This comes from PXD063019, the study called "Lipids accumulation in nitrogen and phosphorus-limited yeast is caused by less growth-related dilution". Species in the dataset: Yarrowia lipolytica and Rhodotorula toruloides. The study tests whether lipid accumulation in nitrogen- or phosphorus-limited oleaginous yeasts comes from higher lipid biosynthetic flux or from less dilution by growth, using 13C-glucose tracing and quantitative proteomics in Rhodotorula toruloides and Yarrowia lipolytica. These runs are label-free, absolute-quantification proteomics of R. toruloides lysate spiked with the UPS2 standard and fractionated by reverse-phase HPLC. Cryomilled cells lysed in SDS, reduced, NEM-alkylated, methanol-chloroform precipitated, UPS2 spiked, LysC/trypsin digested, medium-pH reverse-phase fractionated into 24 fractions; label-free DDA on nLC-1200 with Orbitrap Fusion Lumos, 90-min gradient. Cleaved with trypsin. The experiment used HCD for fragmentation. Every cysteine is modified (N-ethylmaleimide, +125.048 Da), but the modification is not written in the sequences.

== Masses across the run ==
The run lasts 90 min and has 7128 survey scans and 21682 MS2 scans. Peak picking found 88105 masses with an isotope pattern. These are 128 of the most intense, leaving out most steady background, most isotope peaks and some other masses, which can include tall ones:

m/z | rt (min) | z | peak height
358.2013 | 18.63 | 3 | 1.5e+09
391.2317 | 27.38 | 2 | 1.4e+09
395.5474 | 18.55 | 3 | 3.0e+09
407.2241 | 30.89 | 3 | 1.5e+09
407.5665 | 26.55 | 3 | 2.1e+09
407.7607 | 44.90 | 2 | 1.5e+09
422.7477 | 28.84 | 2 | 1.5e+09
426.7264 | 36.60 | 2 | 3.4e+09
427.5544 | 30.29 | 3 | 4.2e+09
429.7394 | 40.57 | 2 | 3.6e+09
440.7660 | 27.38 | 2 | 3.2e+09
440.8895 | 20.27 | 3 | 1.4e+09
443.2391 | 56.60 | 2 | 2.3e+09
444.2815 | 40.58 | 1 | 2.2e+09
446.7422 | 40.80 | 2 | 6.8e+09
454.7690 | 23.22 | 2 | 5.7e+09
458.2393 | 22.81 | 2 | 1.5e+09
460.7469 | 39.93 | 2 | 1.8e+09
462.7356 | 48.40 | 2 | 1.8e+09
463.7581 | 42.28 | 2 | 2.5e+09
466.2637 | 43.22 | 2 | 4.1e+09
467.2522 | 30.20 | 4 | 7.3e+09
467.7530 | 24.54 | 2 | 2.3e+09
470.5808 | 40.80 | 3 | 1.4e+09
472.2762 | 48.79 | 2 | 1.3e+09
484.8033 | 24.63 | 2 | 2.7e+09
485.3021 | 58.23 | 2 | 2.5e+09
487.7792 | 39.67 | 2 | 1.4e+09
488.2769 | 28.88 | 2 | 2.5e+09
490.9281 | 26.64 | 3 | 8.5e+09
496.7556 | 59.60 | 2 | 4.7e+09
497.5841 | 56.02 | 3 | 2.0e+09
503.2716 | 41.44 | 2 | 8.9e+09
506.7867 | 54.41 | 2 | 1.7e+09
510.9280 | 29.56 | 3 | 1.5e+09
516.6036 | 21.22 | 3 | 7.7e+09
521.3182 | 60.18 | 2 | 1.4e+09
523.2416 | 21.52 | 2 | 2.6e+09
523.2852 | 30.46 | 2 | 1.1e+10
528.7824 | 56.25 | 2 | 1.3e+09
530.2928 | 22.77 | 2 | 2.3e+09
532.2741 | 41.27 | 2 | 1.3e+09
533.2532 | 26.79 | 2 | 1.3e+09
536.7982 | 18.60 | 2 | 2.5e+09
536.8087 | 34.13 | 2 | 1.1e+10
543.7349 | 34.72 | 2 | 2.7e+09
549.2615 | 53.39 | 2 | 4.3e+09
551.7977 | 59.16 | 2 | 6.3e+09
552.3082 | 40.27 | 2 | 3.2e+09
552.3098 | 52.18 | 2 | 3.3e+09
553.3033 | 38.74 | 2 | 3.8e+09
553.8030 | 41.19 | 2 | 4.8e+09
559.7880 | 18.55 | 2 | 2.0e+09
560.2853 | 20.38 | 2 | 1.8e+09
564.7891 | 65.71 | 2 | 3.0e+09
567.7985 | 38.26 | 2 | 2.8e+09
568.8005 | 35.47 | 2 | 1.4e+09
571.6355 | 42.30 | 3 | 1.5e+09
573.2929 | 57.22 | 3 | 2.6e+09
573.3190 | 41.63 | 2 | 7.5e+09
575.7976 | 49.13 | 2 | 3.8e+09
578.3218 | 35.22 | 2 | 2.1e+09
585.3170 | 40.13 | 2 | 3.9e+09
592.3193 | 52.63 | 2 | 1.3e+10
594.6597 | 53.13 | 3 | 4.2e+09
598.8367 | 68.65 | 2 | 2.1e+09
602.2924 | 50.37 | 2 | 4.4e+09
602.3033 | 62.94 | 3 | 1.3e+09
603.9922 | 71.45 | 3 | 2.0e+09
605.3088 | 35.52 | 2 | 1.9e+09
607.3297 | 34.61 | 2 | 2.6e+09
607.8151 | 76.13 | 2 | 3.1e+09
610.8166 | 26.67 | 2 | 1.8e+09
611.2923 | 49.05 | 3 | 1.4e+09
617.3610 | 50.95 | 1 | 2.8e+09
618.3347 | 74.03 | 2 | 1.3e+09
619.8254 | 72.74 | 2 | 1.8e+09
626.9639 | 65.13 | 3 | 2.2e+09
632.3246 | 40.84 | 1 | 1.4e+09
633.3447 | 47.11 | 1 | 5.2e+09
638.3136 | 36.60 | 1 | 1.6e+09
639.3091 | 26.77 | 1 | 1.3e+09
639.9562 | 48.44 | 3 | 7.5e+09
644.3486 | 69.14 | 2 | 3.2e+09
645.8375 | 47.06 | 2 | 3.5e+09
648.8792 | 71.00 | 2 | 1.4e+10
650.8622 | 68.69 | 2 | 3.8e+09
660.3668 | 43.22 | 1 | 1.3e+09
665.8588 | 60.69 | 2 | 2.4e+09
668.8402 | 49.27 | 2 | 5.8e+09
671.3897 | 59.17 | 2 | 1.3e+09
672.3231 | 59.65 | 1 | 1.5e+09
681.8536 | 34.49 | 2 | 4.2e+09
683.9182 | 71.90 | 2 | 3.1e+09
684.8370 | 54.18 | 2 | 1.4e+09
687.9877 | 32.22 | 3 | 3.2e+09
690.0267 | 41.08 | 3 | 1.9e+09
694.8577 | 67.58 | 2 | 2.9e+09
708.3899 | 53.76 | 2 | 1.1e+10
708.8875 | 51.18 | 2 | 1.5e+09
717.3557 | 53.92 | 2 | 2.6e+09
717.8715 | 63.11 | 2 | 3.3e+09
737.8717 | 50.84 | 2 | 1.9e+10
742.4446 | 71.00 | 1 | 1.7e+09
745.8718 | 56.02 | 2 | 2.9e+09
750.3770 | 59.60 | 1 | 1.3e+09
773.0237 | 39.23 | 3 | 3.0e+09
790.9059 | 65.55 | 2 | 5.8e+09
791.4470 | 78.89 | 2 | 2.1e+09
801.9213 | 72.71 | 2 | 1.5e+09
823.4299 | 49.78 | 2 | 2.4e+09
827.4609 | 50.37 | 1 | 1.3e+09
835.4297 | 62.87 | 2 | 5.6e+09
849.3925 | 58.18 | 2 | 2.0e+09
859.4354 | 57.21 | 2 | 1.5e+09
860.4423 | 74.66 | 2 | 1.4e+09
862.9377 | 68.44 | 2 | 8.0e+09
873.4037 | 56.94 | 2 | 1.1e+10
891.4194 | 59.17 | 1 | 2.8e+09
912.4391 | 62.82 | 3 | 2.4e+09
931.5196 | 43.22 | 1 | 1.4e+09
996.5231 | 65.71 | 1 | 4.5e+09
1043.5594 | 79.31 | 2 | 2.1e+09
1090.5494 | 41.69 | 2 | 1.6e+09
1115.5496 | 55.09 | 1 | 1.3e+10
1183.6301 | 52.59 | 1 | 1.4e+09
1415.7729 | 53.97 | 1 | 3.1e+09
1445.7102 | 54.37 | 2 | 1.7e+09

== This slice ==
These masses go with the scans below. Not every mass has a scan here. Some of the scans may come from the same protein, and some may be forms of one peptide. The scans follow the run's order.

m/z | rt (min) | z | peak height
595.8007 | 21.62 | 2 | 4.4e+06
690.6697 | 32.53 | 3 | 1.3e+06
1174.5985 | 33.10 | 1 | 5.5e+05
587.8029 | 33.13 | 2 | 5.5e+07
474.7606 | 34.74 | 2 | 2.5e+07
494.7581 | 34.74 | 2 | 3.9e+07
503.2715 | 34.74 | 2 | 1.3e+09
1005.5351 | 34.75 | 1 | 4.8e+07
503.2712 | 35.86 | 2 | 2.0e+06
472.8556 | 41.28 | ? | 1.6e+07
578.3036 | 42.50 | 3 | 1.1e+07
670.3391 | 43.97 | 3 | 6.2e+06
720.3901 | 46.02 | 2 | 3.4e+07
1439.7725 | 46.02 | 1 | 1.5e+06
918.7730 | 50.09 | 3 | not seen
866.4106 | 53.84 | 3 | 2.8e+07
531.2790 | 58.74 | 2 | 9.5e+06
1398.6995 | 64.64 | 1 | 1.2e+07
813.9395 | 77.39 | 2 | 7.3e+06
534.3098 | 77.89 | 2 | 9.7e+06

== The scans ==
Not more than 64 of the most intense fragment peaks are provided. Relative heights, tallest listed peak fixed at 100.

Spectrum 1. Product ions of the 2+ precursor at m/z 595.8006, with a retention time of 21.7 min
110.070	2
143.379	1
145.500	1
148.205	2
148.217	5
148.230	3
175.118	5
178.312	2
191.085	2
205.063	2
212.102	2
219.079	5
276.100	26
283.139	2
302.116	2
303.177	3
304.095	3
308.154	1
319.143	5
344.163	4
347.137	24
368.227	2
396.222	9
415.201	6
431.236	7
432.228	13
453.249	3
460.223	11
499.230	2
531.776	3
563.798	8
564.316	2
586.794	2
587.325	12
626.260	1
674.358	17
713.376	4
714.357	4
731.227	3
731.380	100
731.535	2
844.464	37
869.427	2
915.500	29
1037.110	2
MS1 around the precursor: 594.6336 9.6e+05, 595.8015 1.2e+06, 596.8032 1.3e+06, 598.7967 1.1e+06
Peptide call: AGM(+15.99)ALGSGVQQR
Assignment confidence: secure, 99%
Source protein: BY PROTMAP: gi|472587362|gb|EMS24861.1| cellular morphogenesis-related protein [Rhodosporidium toruloides NP11] gi|647401291|emb|CDR47422.1| RHTO0S14e03532g1_1 [Rhodosporidium toruloides] (FGENESH: predicted gene_2.645, A0A0K3CAP3)
Explained peaks: 175.118 is y1 | 191.085 is internal M(+15.99)A-28 | 205.063 is internal GM(+15.99) | 212.102 is b3-64 | 219.079 is internal M(+15.99)A | 276.100 is b3 | 283.139 is b4-64 | 303.177 is y2 | 319.143 is a4 | 347.137 is b4 | 396.222 is b5-64 | 431.236 is y3 | 432.228 is a5 | 453.249 is b6-64 | 460.223 is b5 | 499.230 is b6-18 | 531.776 is y10^2+ | 563.798 is precursor-64^2+ | 586.794 is precursor-18^2+ | 587.325 is y5 | 674.358 is y6 | 713.376 is y7-18 | 714.357 is y7-17 | 731.380 is y7 | 844.464 is y8 | 915.500 is y9

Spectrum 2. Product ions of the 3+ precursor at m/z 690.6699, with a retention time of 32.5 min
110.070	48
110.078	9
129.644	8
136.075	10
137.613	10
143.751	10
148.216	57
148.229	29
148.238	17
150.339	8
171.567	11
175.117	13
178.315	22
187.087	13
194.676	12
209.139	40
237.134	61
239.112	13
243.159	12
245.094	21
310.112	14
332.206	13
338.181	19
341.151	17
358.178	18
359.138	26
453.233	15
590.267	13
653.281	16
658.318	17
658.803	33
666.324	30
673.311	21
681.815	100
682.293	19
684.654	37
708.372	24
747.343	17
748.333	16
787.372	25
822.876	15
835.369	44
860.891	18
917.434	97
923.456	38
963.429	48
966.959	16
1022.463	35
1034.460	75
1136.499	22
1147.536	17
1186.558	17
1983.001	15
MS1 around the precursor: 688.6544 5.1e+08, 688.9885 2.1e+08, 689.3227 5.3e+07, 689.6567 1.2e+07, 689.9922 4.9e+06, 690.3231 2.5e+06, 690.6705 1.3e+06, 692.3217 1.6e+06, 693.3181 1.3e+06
Peptide call: HVLTAEGSQIAQSGSHEYR
Assignment confidence: secure, 99%
Source protein: phenylalanine--tRNA ligase (FGENESH: predicted gene_2.491, A0A0K3CE56)
Explained peaks: 110.070 is Imm-H | 136.075 is Imm-Y | 175.117 is y1 | 209.139 is a2 | 237.134 is b2 | 332.206 is b3-18 | 338.181 is y2 | 453.233 is b9-18^2+ | 673.311 is y5-18 | 681.815 is y12^2+ | 684.654 is precursor-18^3+ | 708.372 is b7 | 748.333 is y6 | 835.369 is y7 | 860.891 is y16^2+ | 917.434 is y17^2+ | 923.456 is b9 | 963.429 is y8 | 966.959 is y18^2+ | 1034.460 is y9 | 1147.536 is y10

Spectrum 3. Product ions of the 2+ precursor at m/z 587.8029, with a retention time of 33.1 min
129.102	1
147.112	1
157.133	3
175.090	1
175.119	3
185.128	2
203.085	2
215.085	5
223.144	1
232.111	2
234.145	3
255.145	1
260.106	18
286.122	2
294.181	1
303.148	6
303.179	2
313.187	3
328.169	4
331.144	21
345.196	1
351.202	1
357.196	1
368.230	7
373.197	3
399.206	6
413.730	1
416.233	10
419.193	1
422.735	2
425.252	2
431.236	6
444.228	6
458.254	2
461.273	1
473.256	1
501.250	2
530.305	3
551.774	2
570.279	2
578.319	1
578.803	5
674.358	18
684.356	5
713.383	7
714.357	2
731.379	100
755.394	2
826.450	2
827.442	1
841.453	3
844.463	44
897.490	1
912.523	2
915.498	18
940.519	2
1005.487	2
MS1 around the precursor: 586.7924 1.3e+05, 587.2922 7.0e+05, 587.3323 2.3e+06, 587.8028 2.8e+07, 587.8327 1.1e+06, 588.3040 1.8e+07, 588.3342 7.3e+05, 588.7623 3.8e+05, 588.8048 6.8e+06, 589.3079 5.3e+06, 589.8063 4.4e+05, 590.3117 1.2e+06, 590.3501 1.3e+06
Against scan 1, this peptide measures about 16.00 Da lighter. Recurring here: that scan's y1, y2, y3, y6, y7, y8 and y9. Moved by the same mass: scan 1's b3 to 260.106, b4 to 331.144, b5 to 444.228.
Peptide call: AGMALGSGVQQR
Assignment confidence: secure, 99%
Source protein: BY PROTMAP: gi|472587362|gb|EMS24861.1| cellular morphogenesis-related protein [Rhodosporidium toruloides NP11] gi|647401291|emb|CDR47422.1| RHTO0S14e03532g1_1 [Rhodosporidium toruloides] (FGENESH: predicted gene_2.645, A0A0K3CAP3)
Explained peaks: 157.133 is internal AL-28 | 175.090 is internal MA-28 | 175.119 is y1 | 185.128 is internal AL | 203.085 is internal MA | 232.111 is a3 | 260.106 is b3 | 303.148 is a4 | 303.179 is y2 | 331.144 is b4 | 413.730 is y8-18^2+ | 416.233 is a5 | 422.735 is y8^2+ | 431.236 is y3 | 444.228 is b5 | 458.254 is y9^2+ | 473.256 is a6 | 501.250 is b6 | 530.305 is y4 | 578.803 is precursor-18^2+ | 674.358 is y6 | 714.357 is y7-17 | 731.379 is y7 | 826.450 is y8-18 | 827.442 is y8-17 | 844.463 is y8 | 897.490 is y9-18 | 915.498 is y9

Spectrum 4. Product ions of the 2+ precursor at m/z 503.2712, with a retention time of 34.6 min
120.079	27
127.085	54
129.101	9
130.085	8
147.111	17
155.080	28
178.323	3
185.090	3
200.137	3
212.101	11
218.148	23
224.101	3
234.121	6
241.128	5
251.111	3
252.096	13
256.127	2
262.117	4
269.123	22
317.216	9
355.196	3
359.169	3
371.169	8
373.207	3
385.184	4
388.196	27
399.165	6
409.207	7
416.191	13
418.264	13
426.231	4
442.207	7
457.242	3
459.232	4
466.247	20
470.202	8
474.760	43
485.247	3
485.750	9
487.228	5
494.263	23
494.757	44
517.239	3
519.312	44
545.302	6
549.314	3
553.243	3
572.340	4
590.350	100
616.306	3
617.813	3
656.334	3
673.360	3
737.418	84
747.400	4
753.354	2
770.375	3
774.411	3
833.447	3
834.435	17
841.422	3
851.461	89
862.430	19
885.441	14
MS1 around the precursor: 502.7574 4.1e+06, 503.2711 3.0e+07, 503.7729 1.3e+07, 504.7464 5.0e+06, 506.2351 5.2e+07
Peptide call: GPNFATTVAK
Assignment confidence: secure, 99%
Source protein: phenylalanine--tRNA ligase (FGENESH: predicted gene_2.491, A0A0K3CE56)
Explained peaks: 120.079 is Imm-F | 127.085 is a2 | 129.101 is y1-18 | 130.085 is y1-17 | 147.111 is y1 | 155.080 is b2 | 200.137 is y2-18 | 212.101 is internal PN | 218.148 is y2 | 234.121 is internal NF-28 | 241.128 is a3 | 251.111 is b3-18 | 252.096 is b3-17 | 262.117 is internal NF | 269.123 is b3 | 317.216 is y3 | 359.169 is internal PNF | 373.207 is internal ATTV | 388.196 is a4 | 399.165 is b4-17 | 416.191 is b4 | 418.264 is y4 | 426.231 is y8^2+ | 459.232 is a5 | 466.247 is y9-17^2+ | 470.202 is b5-17 | 474.760 is y9^2+ | 487.228 is b5 | 494.263 is precursor-18^2+ | 494.757 is precursor-17^2+ | 519.312 is y5 | 572.340 is y6-18 | 590.350 is y6 | 737.418 is y7 | 770.375 is b8-18 | 833.447 is y8-18 | 834.435 is y8-17 | 841.422 is b9-18 | 851.461 is y8

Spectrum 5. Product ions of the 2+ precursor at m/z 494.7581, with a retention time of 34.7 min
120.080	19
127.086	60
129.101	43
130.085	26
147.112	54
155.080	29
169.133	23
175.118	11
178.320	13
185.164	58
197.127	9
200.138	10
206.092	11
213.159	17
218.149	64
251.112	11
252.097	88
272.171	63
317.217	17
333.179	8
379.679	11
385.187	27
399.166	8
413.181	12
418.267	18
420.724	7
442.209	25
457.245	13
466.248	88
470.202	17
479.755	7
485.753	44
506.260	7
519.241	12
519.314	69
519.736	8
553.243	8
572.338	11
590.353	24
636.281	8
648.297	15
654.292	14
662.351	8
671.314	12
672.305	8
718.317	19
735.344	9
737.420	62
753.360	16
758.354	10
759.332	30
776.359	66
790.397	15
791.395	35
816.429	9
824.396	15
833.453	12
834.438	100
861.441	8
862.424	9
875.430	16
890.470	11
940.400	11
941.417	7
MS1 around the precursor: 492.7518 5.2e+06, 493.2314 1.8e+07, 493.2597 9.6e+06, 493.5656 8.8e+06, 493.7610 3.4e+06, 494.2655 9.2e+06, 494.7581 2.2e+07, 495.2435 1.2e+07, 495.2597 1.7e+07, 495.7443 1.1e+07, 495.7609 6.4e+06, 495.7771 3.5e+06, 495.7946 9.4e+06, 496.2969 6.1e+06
Compared with scan 4, the neutral mass is about 17.03 Da lighter. Recurring here: that scan's b2, y1, y2, y3, y4, y5, y6 and y7. Moved by the same mass, divided by the ion's charge: scan 4's b3 to 252.097, b4 to 399.166, b5 to 470.202, y8 to 834.438, y9^2+ to 466.248.
Peptide call: GPN(-17.03)FATTVAK
Assignment confidence: probable, 90%
Source protein: phenylalanine--tRNA ligase (FGENESH: predicted gene_2.491, A0A0K3CE56)
Explained peaks: 120.080 is Imm-F | 127.086 is a2 | 129.101 is y1-18 | 130.085 is y1-17 | 147.112 is y1 | 155.080 is b2 | 200.138 is y2-18 | 218.149 is y2 | 252.097 is b3 | 317.217 is y3 | 399.166 is b4 | 413.181 is internal PN(-17.03)FA | 418.267 is y4 | 442.209 is a5 | 457.245 is y9-18^2+ | 466.248 is y9^2+ | 470.202 is b5 | 485.753 is precursor-18^2+ | 519.314 is y5 | 553.243 is b6-18 | 572.338 is y6-18 | 590.353 is y6 | 654.292 is b7-18 | 672.305 is b7 | 737.420 is y7 | 753.360 is b8-18 | 816.429 is y8-18 | 824.396 is b9-18 | 834.438 is y8

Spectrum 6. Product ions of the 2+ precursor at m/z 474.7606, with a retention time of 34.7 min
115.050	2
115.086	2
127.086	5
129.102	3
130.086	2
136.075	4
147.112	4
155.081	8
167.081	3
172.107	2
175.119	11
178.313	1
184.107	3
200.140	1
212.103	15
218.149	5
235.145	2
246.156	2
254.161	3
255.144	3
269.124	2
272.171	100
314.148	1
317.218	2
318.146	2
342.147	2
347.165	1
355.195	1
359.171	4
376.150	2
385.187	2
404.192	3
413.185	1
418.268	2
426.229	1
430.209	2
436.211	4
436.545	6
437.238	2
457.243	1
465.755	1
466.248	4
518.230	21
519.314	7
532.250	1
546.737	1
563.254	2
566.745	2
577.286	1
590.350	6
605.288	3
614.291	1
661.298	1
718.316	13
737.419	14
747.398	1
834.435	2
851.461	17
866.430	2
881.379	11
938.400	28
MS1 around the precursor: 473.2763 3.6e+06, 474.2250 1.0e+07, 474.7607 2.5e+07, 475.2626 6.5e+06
Compared with scan 4, the neutral mass is about 57.02 Da lighter. The two peak together, so the shorter may have broken off the longer in the ion source. Recurring here: scan 4's y1, y2, y3, y4, y5, y6, y7 and y8. Moved by the same mass: that scan's b3 to 212.103 (b2 here), b4 to 359.171 (b3 here), b5 to 430.209 (b4 here).
Peptide call: PNFATTVAK
Assignment confidence: secure, 99%
Source protein: phenylalanine--tRNA ligase (FGENESH: predicted gene_2.491, A0A0K3CE56)
Explained peaks: 129.102 is y1-18 | 130.086 is y1-17 | 147.112 is y1 | 184.107 is a2 | 200.140 is y2-18 | 212.103 is b2 | 218.149 is y2 | 317.218 is y3 | 342.147 is b3-17 | 359.171 is b3 | 413.185 is b4-17 | 418.268 is y4 | 430.209 is b4 | 465.755 is precursor-18^2+ | 466.248 is precursor-17^2+ | 519.314 is y5 | 590.350 is y6 | 614.291 is b6-18 | 737.419 is y7 | 834.435 is y8-17 | 851.461 is y8

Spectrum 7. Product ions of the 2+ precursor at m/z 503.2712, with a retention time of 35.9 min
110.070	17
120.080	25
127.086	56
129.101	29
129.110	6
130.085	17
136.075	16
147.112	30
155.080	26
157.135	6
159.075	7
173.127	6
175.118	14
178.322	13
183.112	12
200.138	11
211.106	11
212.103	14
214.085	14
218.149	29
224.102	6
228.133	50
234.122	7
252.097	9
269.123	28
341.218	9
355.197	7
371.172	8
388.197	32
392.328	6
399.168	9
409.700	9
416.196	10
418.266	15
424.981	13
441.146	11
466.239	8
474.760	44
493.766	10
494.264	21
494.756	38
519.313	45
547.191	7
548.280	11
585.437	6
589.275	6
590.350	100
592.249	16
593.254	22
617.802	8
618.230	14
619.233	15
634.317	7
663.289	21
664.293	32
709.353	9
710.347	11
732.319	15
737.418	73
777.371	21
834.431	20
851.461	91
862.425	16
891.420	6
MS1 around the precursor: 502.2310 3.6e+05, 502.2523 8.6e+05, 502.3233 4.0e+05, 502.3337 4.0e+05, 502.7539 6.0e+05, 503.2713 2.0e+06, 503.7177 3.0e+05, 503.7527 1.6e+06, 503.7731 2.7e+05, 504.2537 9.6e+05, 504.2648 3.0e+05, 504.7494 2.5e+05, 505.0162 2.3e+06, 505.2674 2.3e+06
The same precursor as scan 4. The peaks in common include that scan's y1, y2, y4, y5, y6, y7, y8 and y9^2+.
Peptide call: GPNFATTVAK
Assignment confidence: secure, 99%
Source protein: phenylalanine--tRNA ligase (FGENESH: predicted gene_2.491, A0A0K3CE56)
Explained peaks: 120.080 is Imm-F | 127.086 is a2 | 129.101 is y1-18 | 130.085 is y1-17 | 147.112 is y1 | 155.080 is b2 | 200.138 is y2-18 | 212.103 is internal PN | 218.149 is y2 | 252.097 is b3-17 | 269.123 is b3 | 388.197 is a4 | 399.168 is b4-17 | 416.196 is b4 | 418.266 is y4 | 474.760 is y9^2+ | 494.264 is precursor-18^2+ | 494.756 is precursor-17^2+ | 519.313 is y5 | 590.350 is y6 | 737.418 is y7 | 834.431 is y8-17 | 851.461 is y8

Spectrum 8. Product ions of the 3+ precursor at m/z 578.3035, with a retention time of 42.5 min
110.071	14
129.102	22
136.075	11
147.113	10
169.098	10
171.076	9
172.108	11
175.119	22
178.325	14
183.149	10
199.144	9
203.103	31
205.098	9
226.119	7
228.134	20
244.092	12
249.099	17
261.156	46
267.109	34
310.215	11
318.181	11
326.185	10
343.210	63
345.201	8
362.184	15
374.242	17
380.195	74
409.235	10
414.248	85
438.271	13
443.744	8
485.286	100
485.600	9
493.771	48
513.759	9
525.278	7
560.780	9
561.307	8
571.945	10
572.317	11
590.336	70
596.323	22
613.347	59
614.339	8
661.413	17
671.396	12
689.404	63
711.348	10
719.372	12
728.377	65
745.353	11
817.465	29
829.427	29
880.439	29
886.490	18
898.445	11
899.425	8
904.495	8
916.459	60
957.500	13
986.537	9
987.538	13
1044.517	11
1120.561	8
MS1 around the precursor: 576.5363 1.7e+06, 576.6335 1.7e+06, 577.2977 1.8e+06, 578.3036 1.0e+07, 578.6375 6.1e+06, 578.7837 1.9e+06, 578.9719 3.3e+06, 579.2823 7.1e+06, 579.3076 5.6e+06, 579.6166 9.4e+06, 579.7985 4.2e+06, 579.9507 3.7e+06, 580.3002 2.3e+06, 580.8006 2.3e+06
Peptide call: EHLPLVQSTDQAAPAR
Assignment confidence: secure, 99%
Source protein: P-type phospholipid transporter (FGENESH: predicted gene_10.105, A0A0K3CL41)
Explained peaks: 110.071 is Imm-H | 169.098 is internal AP | 172.108 is y3^2+ | 175.119 is y1 | 228.134 is internal VQ | 244.092 is internal DQ | 249.099 is b2-18 | 267.109 is b2 | 310.215 is internal PLV | 326.185 is y3-17 | 343.210 is y3 | 345.201 is b6^2+ | 362.184 is b3-18 | 380.195 is b3 | 409.235 is b7^2+ | 414.248 is y4 | 438.271 is internal PLVQ | 443.744 is b8-18^2+ | 485.286 is y5 | 513.759 is y10-18^2+ | 560.780 is b10^2+ | 572.317 is b5-18 | 590.336 is b5 | 596.323 is y6-17 | 613.347 is y6 | 661.413 is a6 | 671.396 is b6-18 | 689.404 is b6 | 711.348 is y7-17 | 728.377 is y7 | 817.465 is b7 | 829.427 is y8 | 886.490 is b8-18 | 898.445 is y9-18 | 899.425 is y9-17 | 904.495 is b8 | 916.459 is y9 | 987.538 is b9-18 | 1044.517 is y10 | 1120.561 is b10

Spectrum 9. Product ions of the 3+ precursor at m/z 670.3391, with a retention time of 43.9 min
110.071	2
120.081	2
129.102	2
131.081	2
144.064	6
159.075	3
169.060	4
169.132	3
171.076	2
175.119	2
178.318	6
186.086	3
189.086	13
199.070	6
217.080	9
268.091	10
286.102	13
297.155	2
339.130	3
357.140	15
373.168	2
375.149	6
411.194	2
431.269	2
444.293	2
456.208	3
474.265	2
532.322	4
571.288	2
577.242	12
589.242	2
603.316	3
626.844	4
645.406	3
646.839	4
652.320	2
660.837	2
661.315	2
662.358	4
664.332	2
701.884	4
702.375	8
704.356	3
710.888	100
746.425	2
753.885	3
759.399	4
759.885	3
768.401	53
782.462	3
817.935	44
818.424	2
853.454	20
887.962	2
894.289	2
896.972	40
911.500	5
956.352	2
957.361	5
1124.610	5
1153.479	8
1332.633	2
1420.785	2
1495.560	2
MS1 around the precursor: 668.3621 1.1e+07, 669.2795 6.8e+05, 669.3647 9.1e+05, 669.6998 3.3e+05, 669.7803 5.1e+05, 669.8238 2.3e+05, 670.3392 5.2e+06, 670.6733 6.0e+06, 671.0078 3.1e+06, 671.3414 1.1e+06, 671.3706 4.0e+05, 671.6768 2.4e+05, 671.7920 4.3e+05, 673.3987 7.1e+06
Peptide call: DTSAVDPAQNVEHLTQRK
Assignment confidence: secure, 99%
Source protein: P-type phospholipid transporter (FGENESH: predicted gene_10.105, A0A0K3CL41)
Explained peaks: 110.071 is Imm-H | 129.102 is y1-18 | 131.081 is internal SA-28 | 159.075 is internal SA | 189.086 is a2 | 199.070 is b2-18 | 217.080 is b2 | 286.102 is b3-18 | 297.155 is internal PAQ | 357.140 is b4-18 | 375.149 is b4 | 431.269 is y3 | 456.208 is b5-18 | 532.322 is y4 | 589.242 is b6 | 626.844 is y10^2+ | 645.406 is y5 | 662.358 is y11^2+ | 664.332 is precursor-18^3+ | 701.884 is y12-18^2+ | 702.375 is y12-17^2+ | 710.888 is y12^2+ | 759.399 is y13-18^2+ | 759.885 is y13-17^2+ | 768.401 is y13^2+ | 782.462 is y6 | 817.935 is y14^2+ | 853.454 is y15^2+ | 887.962 is y16-18^2+ | 896.972 is y16^2+ | 911.500 is y7 | 1124.610 is y9 | 1420.785 is y12

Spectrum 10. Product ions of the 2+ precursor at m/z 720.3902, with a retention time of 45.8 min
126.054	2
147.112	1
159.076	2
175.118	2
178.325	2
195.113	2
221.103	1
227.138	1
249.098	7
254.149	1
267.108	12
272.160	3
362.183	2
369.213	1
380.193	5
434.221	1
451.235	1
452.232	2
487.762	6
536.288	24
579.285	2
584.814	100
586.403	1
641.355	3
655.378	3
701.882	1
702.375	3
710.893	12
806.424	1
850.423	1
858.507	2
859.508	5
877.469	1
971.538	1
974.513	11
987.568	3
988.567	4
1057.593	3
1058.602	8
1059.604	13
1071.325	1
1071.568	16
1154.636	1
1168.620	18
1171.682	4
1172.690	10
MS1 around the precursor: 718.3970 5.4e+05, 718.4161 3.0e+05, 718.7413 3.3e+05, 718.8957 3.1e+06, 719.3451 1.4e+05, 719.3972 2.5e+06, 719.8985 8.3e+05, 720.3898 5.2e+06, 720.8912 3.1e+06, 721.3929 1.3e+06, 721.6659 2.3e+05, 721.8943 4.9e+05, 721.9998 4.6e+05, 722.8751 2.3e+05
Peptide call: SALPPPASETGLTAK
Assignment confidence: secure, 99%
Source protein: phenylalanine--tRNA ligase (FGENESH: predicted gene_2.491, A0A0K3CE56)
Explained peaks: 147.112 is y1 | 159.076 is b2 | 195.113 is internal PP | 254.149 is b3-18 | 272.160 is b3 | 369.213 is b4 | 487.762 is y10^2+ | 536.288 is y11^2+ | 584.814 is y12^2+ | 641.355 is y13^2+ | 806.424 is y8 | 850.423 is b9 | 877.469 is y9 | 974.513 is y10 | 1071.568 is y11 | 1168.620 is y12

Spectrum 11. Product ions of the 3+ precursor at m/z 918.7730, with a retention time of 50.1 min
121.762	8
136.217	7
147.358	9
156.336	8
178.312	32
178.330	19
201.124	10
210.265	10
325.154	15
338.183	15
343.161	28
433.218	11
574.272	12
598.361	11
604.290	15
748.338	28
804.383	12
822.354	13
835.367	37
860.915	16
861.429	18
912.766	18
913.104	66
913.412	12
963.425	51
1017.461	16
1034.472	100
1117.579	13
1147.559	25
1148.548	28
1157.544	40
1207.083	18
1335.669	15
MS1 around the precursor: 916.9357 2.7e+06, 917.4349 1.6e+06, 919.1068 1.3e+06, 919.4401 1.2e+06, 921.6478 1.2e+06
Peptide call: QVNVDQ(+0.98)HVLTAEGSQIAQSGSHEYR
Assignment confidence: outside chance, 35%
Other candidates: QVN(+0.98)VDQHVLTAEGSQIAQSGSHEYR (outside chance, 15%); QVNVDQHVLTAEGSQ(+0.98)IAQSGSHEYR (outside chance, 15%); Q(+0.98)VNVDQHVLTAEGSQIAQSGSHEYR (outside chance, 10%)
Source protein: phenylalanine--tRNA ligase (FGENESH: predicted gene_2.491, A0A0K3CE56)
Explained peaks for the first candidate: 325.154 is b3-17 | 338.183 is y2 | 574.272 is y10^2+ | 604.290 is y4 | 748.338 is y6 | 804.383 is b15^2+ | 835.367 is y7 | 860.915 is b16^2+ | 912.766 is precursor-18^3+ | 913.104 is precursor-17^3+ | 963.425 is y8 | 1034.472 is y9 | 1117.579 is b10-18 | 1147.559 is y10 | 1148.548 is y21-18^2+ | 1157.544 is y21^2+ | 1207.083 is y22^2+ | 1335.669 is b12

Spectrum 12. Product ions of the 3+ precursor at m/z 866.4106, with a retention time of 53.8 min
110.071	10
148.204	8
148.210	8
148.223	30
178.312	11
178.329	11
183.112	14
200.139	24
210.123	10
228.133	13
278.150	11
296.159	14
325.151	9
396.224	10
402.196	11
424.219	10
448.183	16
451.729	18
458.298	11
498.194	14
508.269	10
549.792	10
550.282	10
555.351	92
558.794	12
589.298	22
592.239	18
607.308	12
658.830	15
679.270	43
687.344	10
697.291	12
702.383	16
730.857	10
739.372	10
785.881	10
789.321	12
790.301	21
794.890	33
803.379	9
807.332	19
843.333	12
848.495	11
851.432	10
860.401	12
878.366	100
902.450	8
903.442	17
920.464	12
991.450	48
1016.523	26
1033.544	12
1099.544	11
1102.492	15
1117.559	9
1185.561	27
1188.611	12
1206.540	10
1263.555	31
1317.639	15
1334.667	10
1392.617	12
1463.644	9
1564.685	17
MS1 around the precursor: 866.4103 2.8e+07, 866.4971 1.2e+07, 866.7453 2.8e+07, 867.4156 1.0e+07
Peptide call: QVNVDQHVLTAEGSQIAQSGSHEY
Assignment confidence: secure, 99%
Source protein: phenylalanine--tRNA ligase (FGENESH: predicted gene_2.491, A0A0K3CE56)
Explained peaks: 110.071 is Imm-H | 200.139 is a2 | 210.123 is b2-18 | 228.133 is b2 | 325.151 is b3-17 | 402.196 is b7-18^2+ | 424.219 is b4-17 | 448.183 is y3 | 451.729 is b8-18^2+ | 508.269 is b9-18^2+ | 558.794 is b10-18^2+ | 592.239 is y5 | 658.830 is b12-18^2+ | 679.270 is y6 | 687.344 is b13-18^2+ | 730.857 is b14-18^2+ | 789.321 is y7-18 | 790.301 is y7-17 | 794.890 is b15-18^2+ | 803.379 is b7-18 | 807.332 is y7 | 851.432 is b16-18^2+ | 860.401 is precursor-18^3+ | 878.366 is y8 | 902.450 is b8-18 | 903.442 is b8-17 | 920.464 is b8 | 991.450 is y9 | 1016.523 is b9-17 | 1033.544 is b9 | 1102.492 is y10-17 | 1117.559 is b10-17 | 1185.561 is y22^2+ | 1188.611 is b11-17 | 1206.540 is y11 | 1263.555 is y12 | 1317.639 is b12-17 | 1334.667 is b12 | 1392.617 is y13 | 1463.644 is y14 | 1564.685 is y15

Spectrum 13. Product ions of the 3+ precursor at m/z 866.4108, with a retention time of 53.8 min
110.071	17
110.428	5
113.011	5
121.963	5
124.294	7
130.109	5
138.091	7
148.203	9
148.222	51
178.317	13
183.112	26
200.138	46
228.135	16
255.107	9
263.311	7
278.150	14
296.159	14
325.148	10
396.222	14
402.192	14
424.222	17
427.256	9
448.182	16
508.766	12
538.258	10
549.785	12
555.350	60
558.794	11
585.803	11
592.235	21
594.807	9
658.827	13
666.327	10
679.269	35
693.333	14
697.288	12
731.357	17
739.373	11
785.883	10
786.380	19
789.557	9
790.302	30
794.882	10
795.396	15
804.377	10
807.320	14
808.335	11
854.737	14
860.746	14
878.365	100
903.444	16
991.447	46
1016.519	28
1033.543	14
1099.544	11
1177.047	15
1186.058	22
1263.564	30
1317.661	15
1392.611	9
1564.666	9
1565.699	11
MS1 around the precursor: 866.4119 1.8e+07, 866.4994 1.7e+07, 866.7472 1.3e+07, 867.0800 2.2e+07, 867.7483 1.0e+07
Same precursor as scan 12 and at about the same time. The peaks in common include scan 12's y5, y6, y7, y8, y9, y12, y13 and y15.
Peptide call: QVNVDQHVLTAEGSQIAQSGSHEY
Assignment confidence: probable, 90%
Source protein: phenylalanine--tRNA ligase (FGENESH: predicted gene_2.491, A0A0K3CE56)
Explained peaks: 110.071 is Imm-H | 200.138 is a2 | 228.135 is b2 | 325.148 is b3-17 | 402.192 is b7-18^2+ | 424.222 is b4-17 | 448.182 is y3 | 508.766 is b9-17^2+ | 538.258 is b5-18 | 558.794 is b10-18^2+ | 592.235 is y5 | 594.807 is b11-17^2+ | 658.827 is b12-18^2+ | 666.327 is b6-18 | 679.269 is y6 | 731.357 is b14-17^2+ | 790.302 is y7-17 | 794.882 is b15-18^2+ | 804.377 is b7-17 | 807.320 is y7 | 860.746 is precursor-17^3+ | 878.365 is y8 | 903.444 is b8-17 | 991.447 is y9 | 1016.519 is b9-17 | 1033.543 is b9 | 1177.047 is y22-17^2+ | 1263.564 is y12 | 1317.661 is b12-17 | 1392.611 is y13 | 1564.666 is y15

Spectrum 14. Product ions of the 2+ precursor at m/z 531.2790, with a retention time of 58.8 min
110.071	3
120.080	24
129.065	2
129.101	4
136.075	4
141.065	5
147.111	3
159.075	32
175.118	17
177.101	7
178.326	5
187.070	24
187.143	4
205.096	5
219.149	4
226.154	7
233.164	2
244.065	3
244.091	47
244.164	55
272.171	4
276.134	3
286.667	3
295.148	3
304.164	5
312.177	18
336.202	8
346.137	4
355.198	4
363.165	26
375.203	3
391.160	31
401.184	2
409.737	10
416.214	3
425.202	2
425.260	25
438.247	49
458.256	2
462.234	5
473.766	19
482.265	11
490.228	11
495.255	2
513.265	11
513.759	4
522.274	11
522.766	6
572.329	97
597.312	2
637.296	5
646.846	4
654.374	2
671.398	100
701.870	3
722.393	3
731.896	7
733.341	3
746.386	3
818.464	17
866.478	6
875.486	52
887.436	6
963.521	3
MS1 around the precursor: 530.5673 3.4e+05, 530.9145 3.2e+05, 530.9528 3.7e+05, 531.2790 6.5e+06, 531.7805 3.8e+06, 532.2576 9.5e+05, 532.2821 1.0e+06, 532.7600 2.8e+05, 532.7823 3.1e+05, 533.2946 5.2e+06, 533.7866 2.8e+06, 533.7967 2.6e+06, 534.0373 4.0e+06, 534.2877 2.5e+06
Peptide call: DAGFVFLHR
Assignment confidence: secure, 99%
Source protein: P-type phospholipid transporter (FGENESH: predicted gene_10.105, A0A0K3CL41)
Explained peaks: 110.071 is Imm-H | 120.080 is Imm-F | 129.065 is internal AG | 159.075 is a2 | 175.118 is y1 | 177.101 is internal GF-28 | 187.070 is b2 | 205.096 is internal GF | 244.091 is b3 | 276.134 is internal AGF | 286.667 is y4^2+ | 295.148 is y2-17 | 304.164 is internal GFV | 312.177 is y2 | 336.202 is y5^2+ | 363.165 is a4 | 375.203 is internal AGFV | 391.160 is b4 | 409.737 is y6^2+ | 425.260 is y3 | 438.247 is y7^2+ | 462.234 is a5 | 473.766 is y8^2+ | 490.228 is b5 | 522.274 is precursor-18^2+ | 522.766 is precursor-17^2+ | 572.329 is y4 | 637.296 is b6 | 654.374 is y5-17 | 671.398 is y5 | 818.464 is y6 | 875.486 is y7 | 887.436 is b8

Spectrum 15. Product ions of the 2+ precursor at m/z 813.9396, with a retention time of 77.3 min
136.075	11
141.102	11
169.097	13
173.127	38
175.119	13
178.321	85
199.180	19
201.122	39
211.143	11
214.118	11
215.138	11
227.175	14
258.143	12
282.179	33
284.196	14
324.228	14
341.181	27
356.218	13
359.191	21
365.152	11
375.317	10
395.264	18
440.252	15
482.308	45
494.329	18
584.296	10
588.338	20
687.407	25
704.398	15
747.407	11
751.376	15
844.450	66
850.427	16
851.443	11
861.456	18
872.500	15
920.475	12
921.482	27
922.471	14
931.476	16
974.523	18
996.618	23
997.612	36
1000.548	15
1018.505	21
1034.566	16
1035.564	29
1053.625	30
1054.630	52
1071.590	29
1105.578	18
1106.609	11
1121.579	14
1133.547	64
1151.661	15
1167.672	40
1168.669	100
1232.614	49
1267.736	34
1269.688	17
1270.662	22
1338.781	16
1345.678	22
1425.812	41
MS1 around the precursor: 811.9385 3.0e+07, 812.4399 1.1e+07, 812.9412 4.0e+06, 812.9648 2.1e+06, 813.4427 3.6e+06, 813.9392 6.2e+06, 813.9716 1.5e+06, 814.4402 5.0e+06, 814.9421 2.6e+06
Peptide call: APLLVDSSPPGLDAFK
Assignment confidence: secure, 99%
Source protein: RNA-directed DNA polymerase (FGENESH: predicted gene_17.109, A0A0K3CS99)
Explained peaks: 141.102 is a2 | 169.097 is b2 | 282.179 is b3 | 324.228 is internal PLL | 395.264 is b4 | 494.329 is b5 | 747.407 is y7 | 844.450 is y8 | 931.476 is y9 | 1018.505 is y10 | 1034.566 is b11 | 1133.547 is y11 | 1232.614 is y12 | 1345.678 is y13

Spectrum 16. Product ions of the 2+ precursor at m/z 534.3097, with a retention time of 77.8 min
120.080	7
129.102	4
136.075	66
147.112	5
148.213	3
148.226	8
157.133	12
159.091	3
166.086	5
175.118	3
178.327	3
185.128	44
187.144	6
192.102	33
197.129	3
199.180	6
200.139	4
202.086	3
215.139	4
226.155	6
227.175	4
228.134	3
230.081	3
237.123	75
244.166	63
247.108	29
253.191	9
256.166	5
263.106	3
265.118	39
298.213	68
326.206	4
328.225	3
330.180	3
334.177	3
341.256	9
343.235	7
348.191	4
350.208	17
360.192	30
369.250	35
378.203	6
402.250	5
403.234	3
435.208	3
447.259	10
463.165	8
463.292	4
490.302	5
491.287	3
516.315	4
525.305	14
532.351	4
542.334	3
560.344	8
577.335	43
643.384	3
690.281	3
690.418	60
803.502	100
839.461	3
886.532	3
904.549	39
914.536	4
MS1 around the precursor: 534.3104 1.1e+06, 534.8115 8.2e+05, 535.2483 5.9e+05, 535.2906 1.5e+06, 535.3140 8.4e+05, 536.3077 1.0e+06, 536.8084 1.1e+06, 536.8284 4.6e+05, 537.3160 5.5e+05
Peptide call: YTLLSFVPK
Assignment confidence: secure, 99%
Source protein: P-type phospholipid transporter (FGENESH: predicted gene_10.105, A0A0K3CL41)
Explained peaks: 120.080 is Imm-F | 129.102 is y1-18 | 136.075 is Imm-Y | 147.112 is y1 | 187.144 is internal TL-28 | 197.129 is internal VP | 199.180 is internal LL-28 | 215.139 is internal TL | 226.155 is y2-18 | 227.175 is internal LL | 237.123 is a2 | 244.166 is y2 | 247.108 is b2-18 | 265.118 is b2 | 326.206 is y3-17 | 328.225 is internal TLL | 330.180 is internal LSF-18 | 334.177 is internal SFV | 343.235 is y3 | 348.191 is internal LSF | 350.208 is a3 | 360.192 is b3-18 | 378.203 is b3 | 447.259 is internal LSFV | 463.292 is a4 | 490.302 is y4 | 491.287 is b4 | 525.305 is precursor-18^2+ | 577.335 is y5 | 690.418 is y6 | 803.502 is y7 | 886.532 is y8-18 | 904.549 is y8

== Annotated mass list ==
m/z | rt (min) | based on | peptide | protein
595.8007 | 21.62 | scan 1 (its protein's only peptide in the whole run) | AGM(+15.99)ALGSGVQQR | BY PROTMAP: gi|472587362|gb|EMS24861.1| cellular morphogenesis-related protein [Rhodosporidium toruloides NP11] gi|647401291|emb|CDR47422.1| RHTO0S14e03532g1_1 [Rhodosporidium toruloides] (A0A0K3CAP3) (rests on one peptide)
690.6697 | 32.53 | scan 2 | HVLTAEGSQIAQSGSHEYR | phenylalanine--tRNA ligase (A0A0K3CE56)
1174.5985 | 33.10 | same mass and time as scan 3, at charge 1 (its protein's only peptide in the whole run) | AGMALGSGVQQR | BY PROTMAP: gi|472587362|gb|EMS24861.1| cellular morphogenesis-related protein [Rhodosporidium toruloides NP11] gi|647401291|emb|CDR47422.1| RHTO0S14e03532g1_1 [Rhodosporidium toruloides] (A0A0K3CAP3) (rests on one peptide)
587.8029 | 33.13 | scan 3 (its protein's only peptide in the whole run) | AGMALGSGVQQR | BY PROTMAP: gi|472587362|gb|EMS24861.1| cellular morphogenesis-related protein [Rhodosporidium toruloides NP11] gi|647401291|emb|CDR47422.1| RHTO0S14e03532g1_1 [Rhodosporidium toruloides] (A0A0K3CAP3) (rests on one peptide)
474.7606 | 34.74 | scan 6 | PNFATTVAK | phenylalanine--tRNA ligase (A0A0K3CE56)
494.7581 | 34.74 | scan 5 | GPN(-17.03)FATTVAK | phenylalanine--tRNA ligase (A0A0K3CE56)
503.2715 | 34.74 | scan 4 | GPNFATTVAK | phenylalanine--tRNA ligase (A0A0K3CE56)
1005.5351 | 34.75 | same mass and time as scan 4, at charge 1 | GPNFATTVAK | phenylalanine--tRNA ligase (A0A0K3CE56)
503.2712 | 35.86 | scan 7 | GPNFATTVAK | phenylalanine--tRNA ligase (A0A0K3CE56)
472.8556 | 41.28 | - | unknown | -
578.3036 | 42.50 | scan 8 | EHLPLVQSTDQAAPAR | P-type phospholipid transporter (A0A0K3CL41)
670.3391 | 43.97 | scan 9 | DTSAVDPAQNVEHLTQRK | P-type phospholipid transporter (A0A0K3CL41)
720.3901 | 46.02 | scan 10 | SALPPPASETGLTAK | phenylalanine--tRNA ligase (A0A0K3CE56)
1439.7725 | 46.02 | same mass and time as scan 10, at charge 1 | SALPPPASETGLTAK | phenylalanine--tRNA ligase (A0A0K3CE56)
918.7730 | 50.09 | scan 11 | QVNVDQ(+0.98)HVLTAEGSQIAQSGSHEYR (site uncertain) | phenylalanine--tRNA ligase (A0A0K3CE56)
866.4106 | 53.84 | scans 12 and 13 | QVNVDQHVLTAEGSQIAQSGSHEY | phenylalanine--tRNA ligase (A0A0K3CE56)
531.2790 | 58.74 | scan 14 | DAGFVFLHR | P-type phospholipid transporter (A0A0K3CL41)
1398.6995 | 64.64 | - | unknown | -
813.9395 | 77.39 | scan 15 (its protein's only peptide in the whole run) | APLLVDSSPPGLDAFK | RNA-directed DNA polymerase (A0A0K3CS99) (rests on one peptide)
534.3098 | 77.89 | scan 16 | YTLLSFVPK | P-type phospholipid transporter (A0A0K3CL41)

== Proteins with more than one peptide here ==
- Scans 2, 4, 5, 6, 7, 10, 11, 12 and 13: 6 peptides of phenylalanine--tRNA ligase (FGENESH: predicted gene_2.491, A0A0K3CE56). These scans cover residues 82-106, 109-123 and 206-215 of its 524 residues.
- Scans 8, 9, 14 and 16: 4 peptides of P-type phospholipid transporter (FGENESH: predicted gene_10.105, A0A0K3CL41). These scans cover residues 200-208, 769-786, 873-881 and 1495-1510 of its 1858 residues.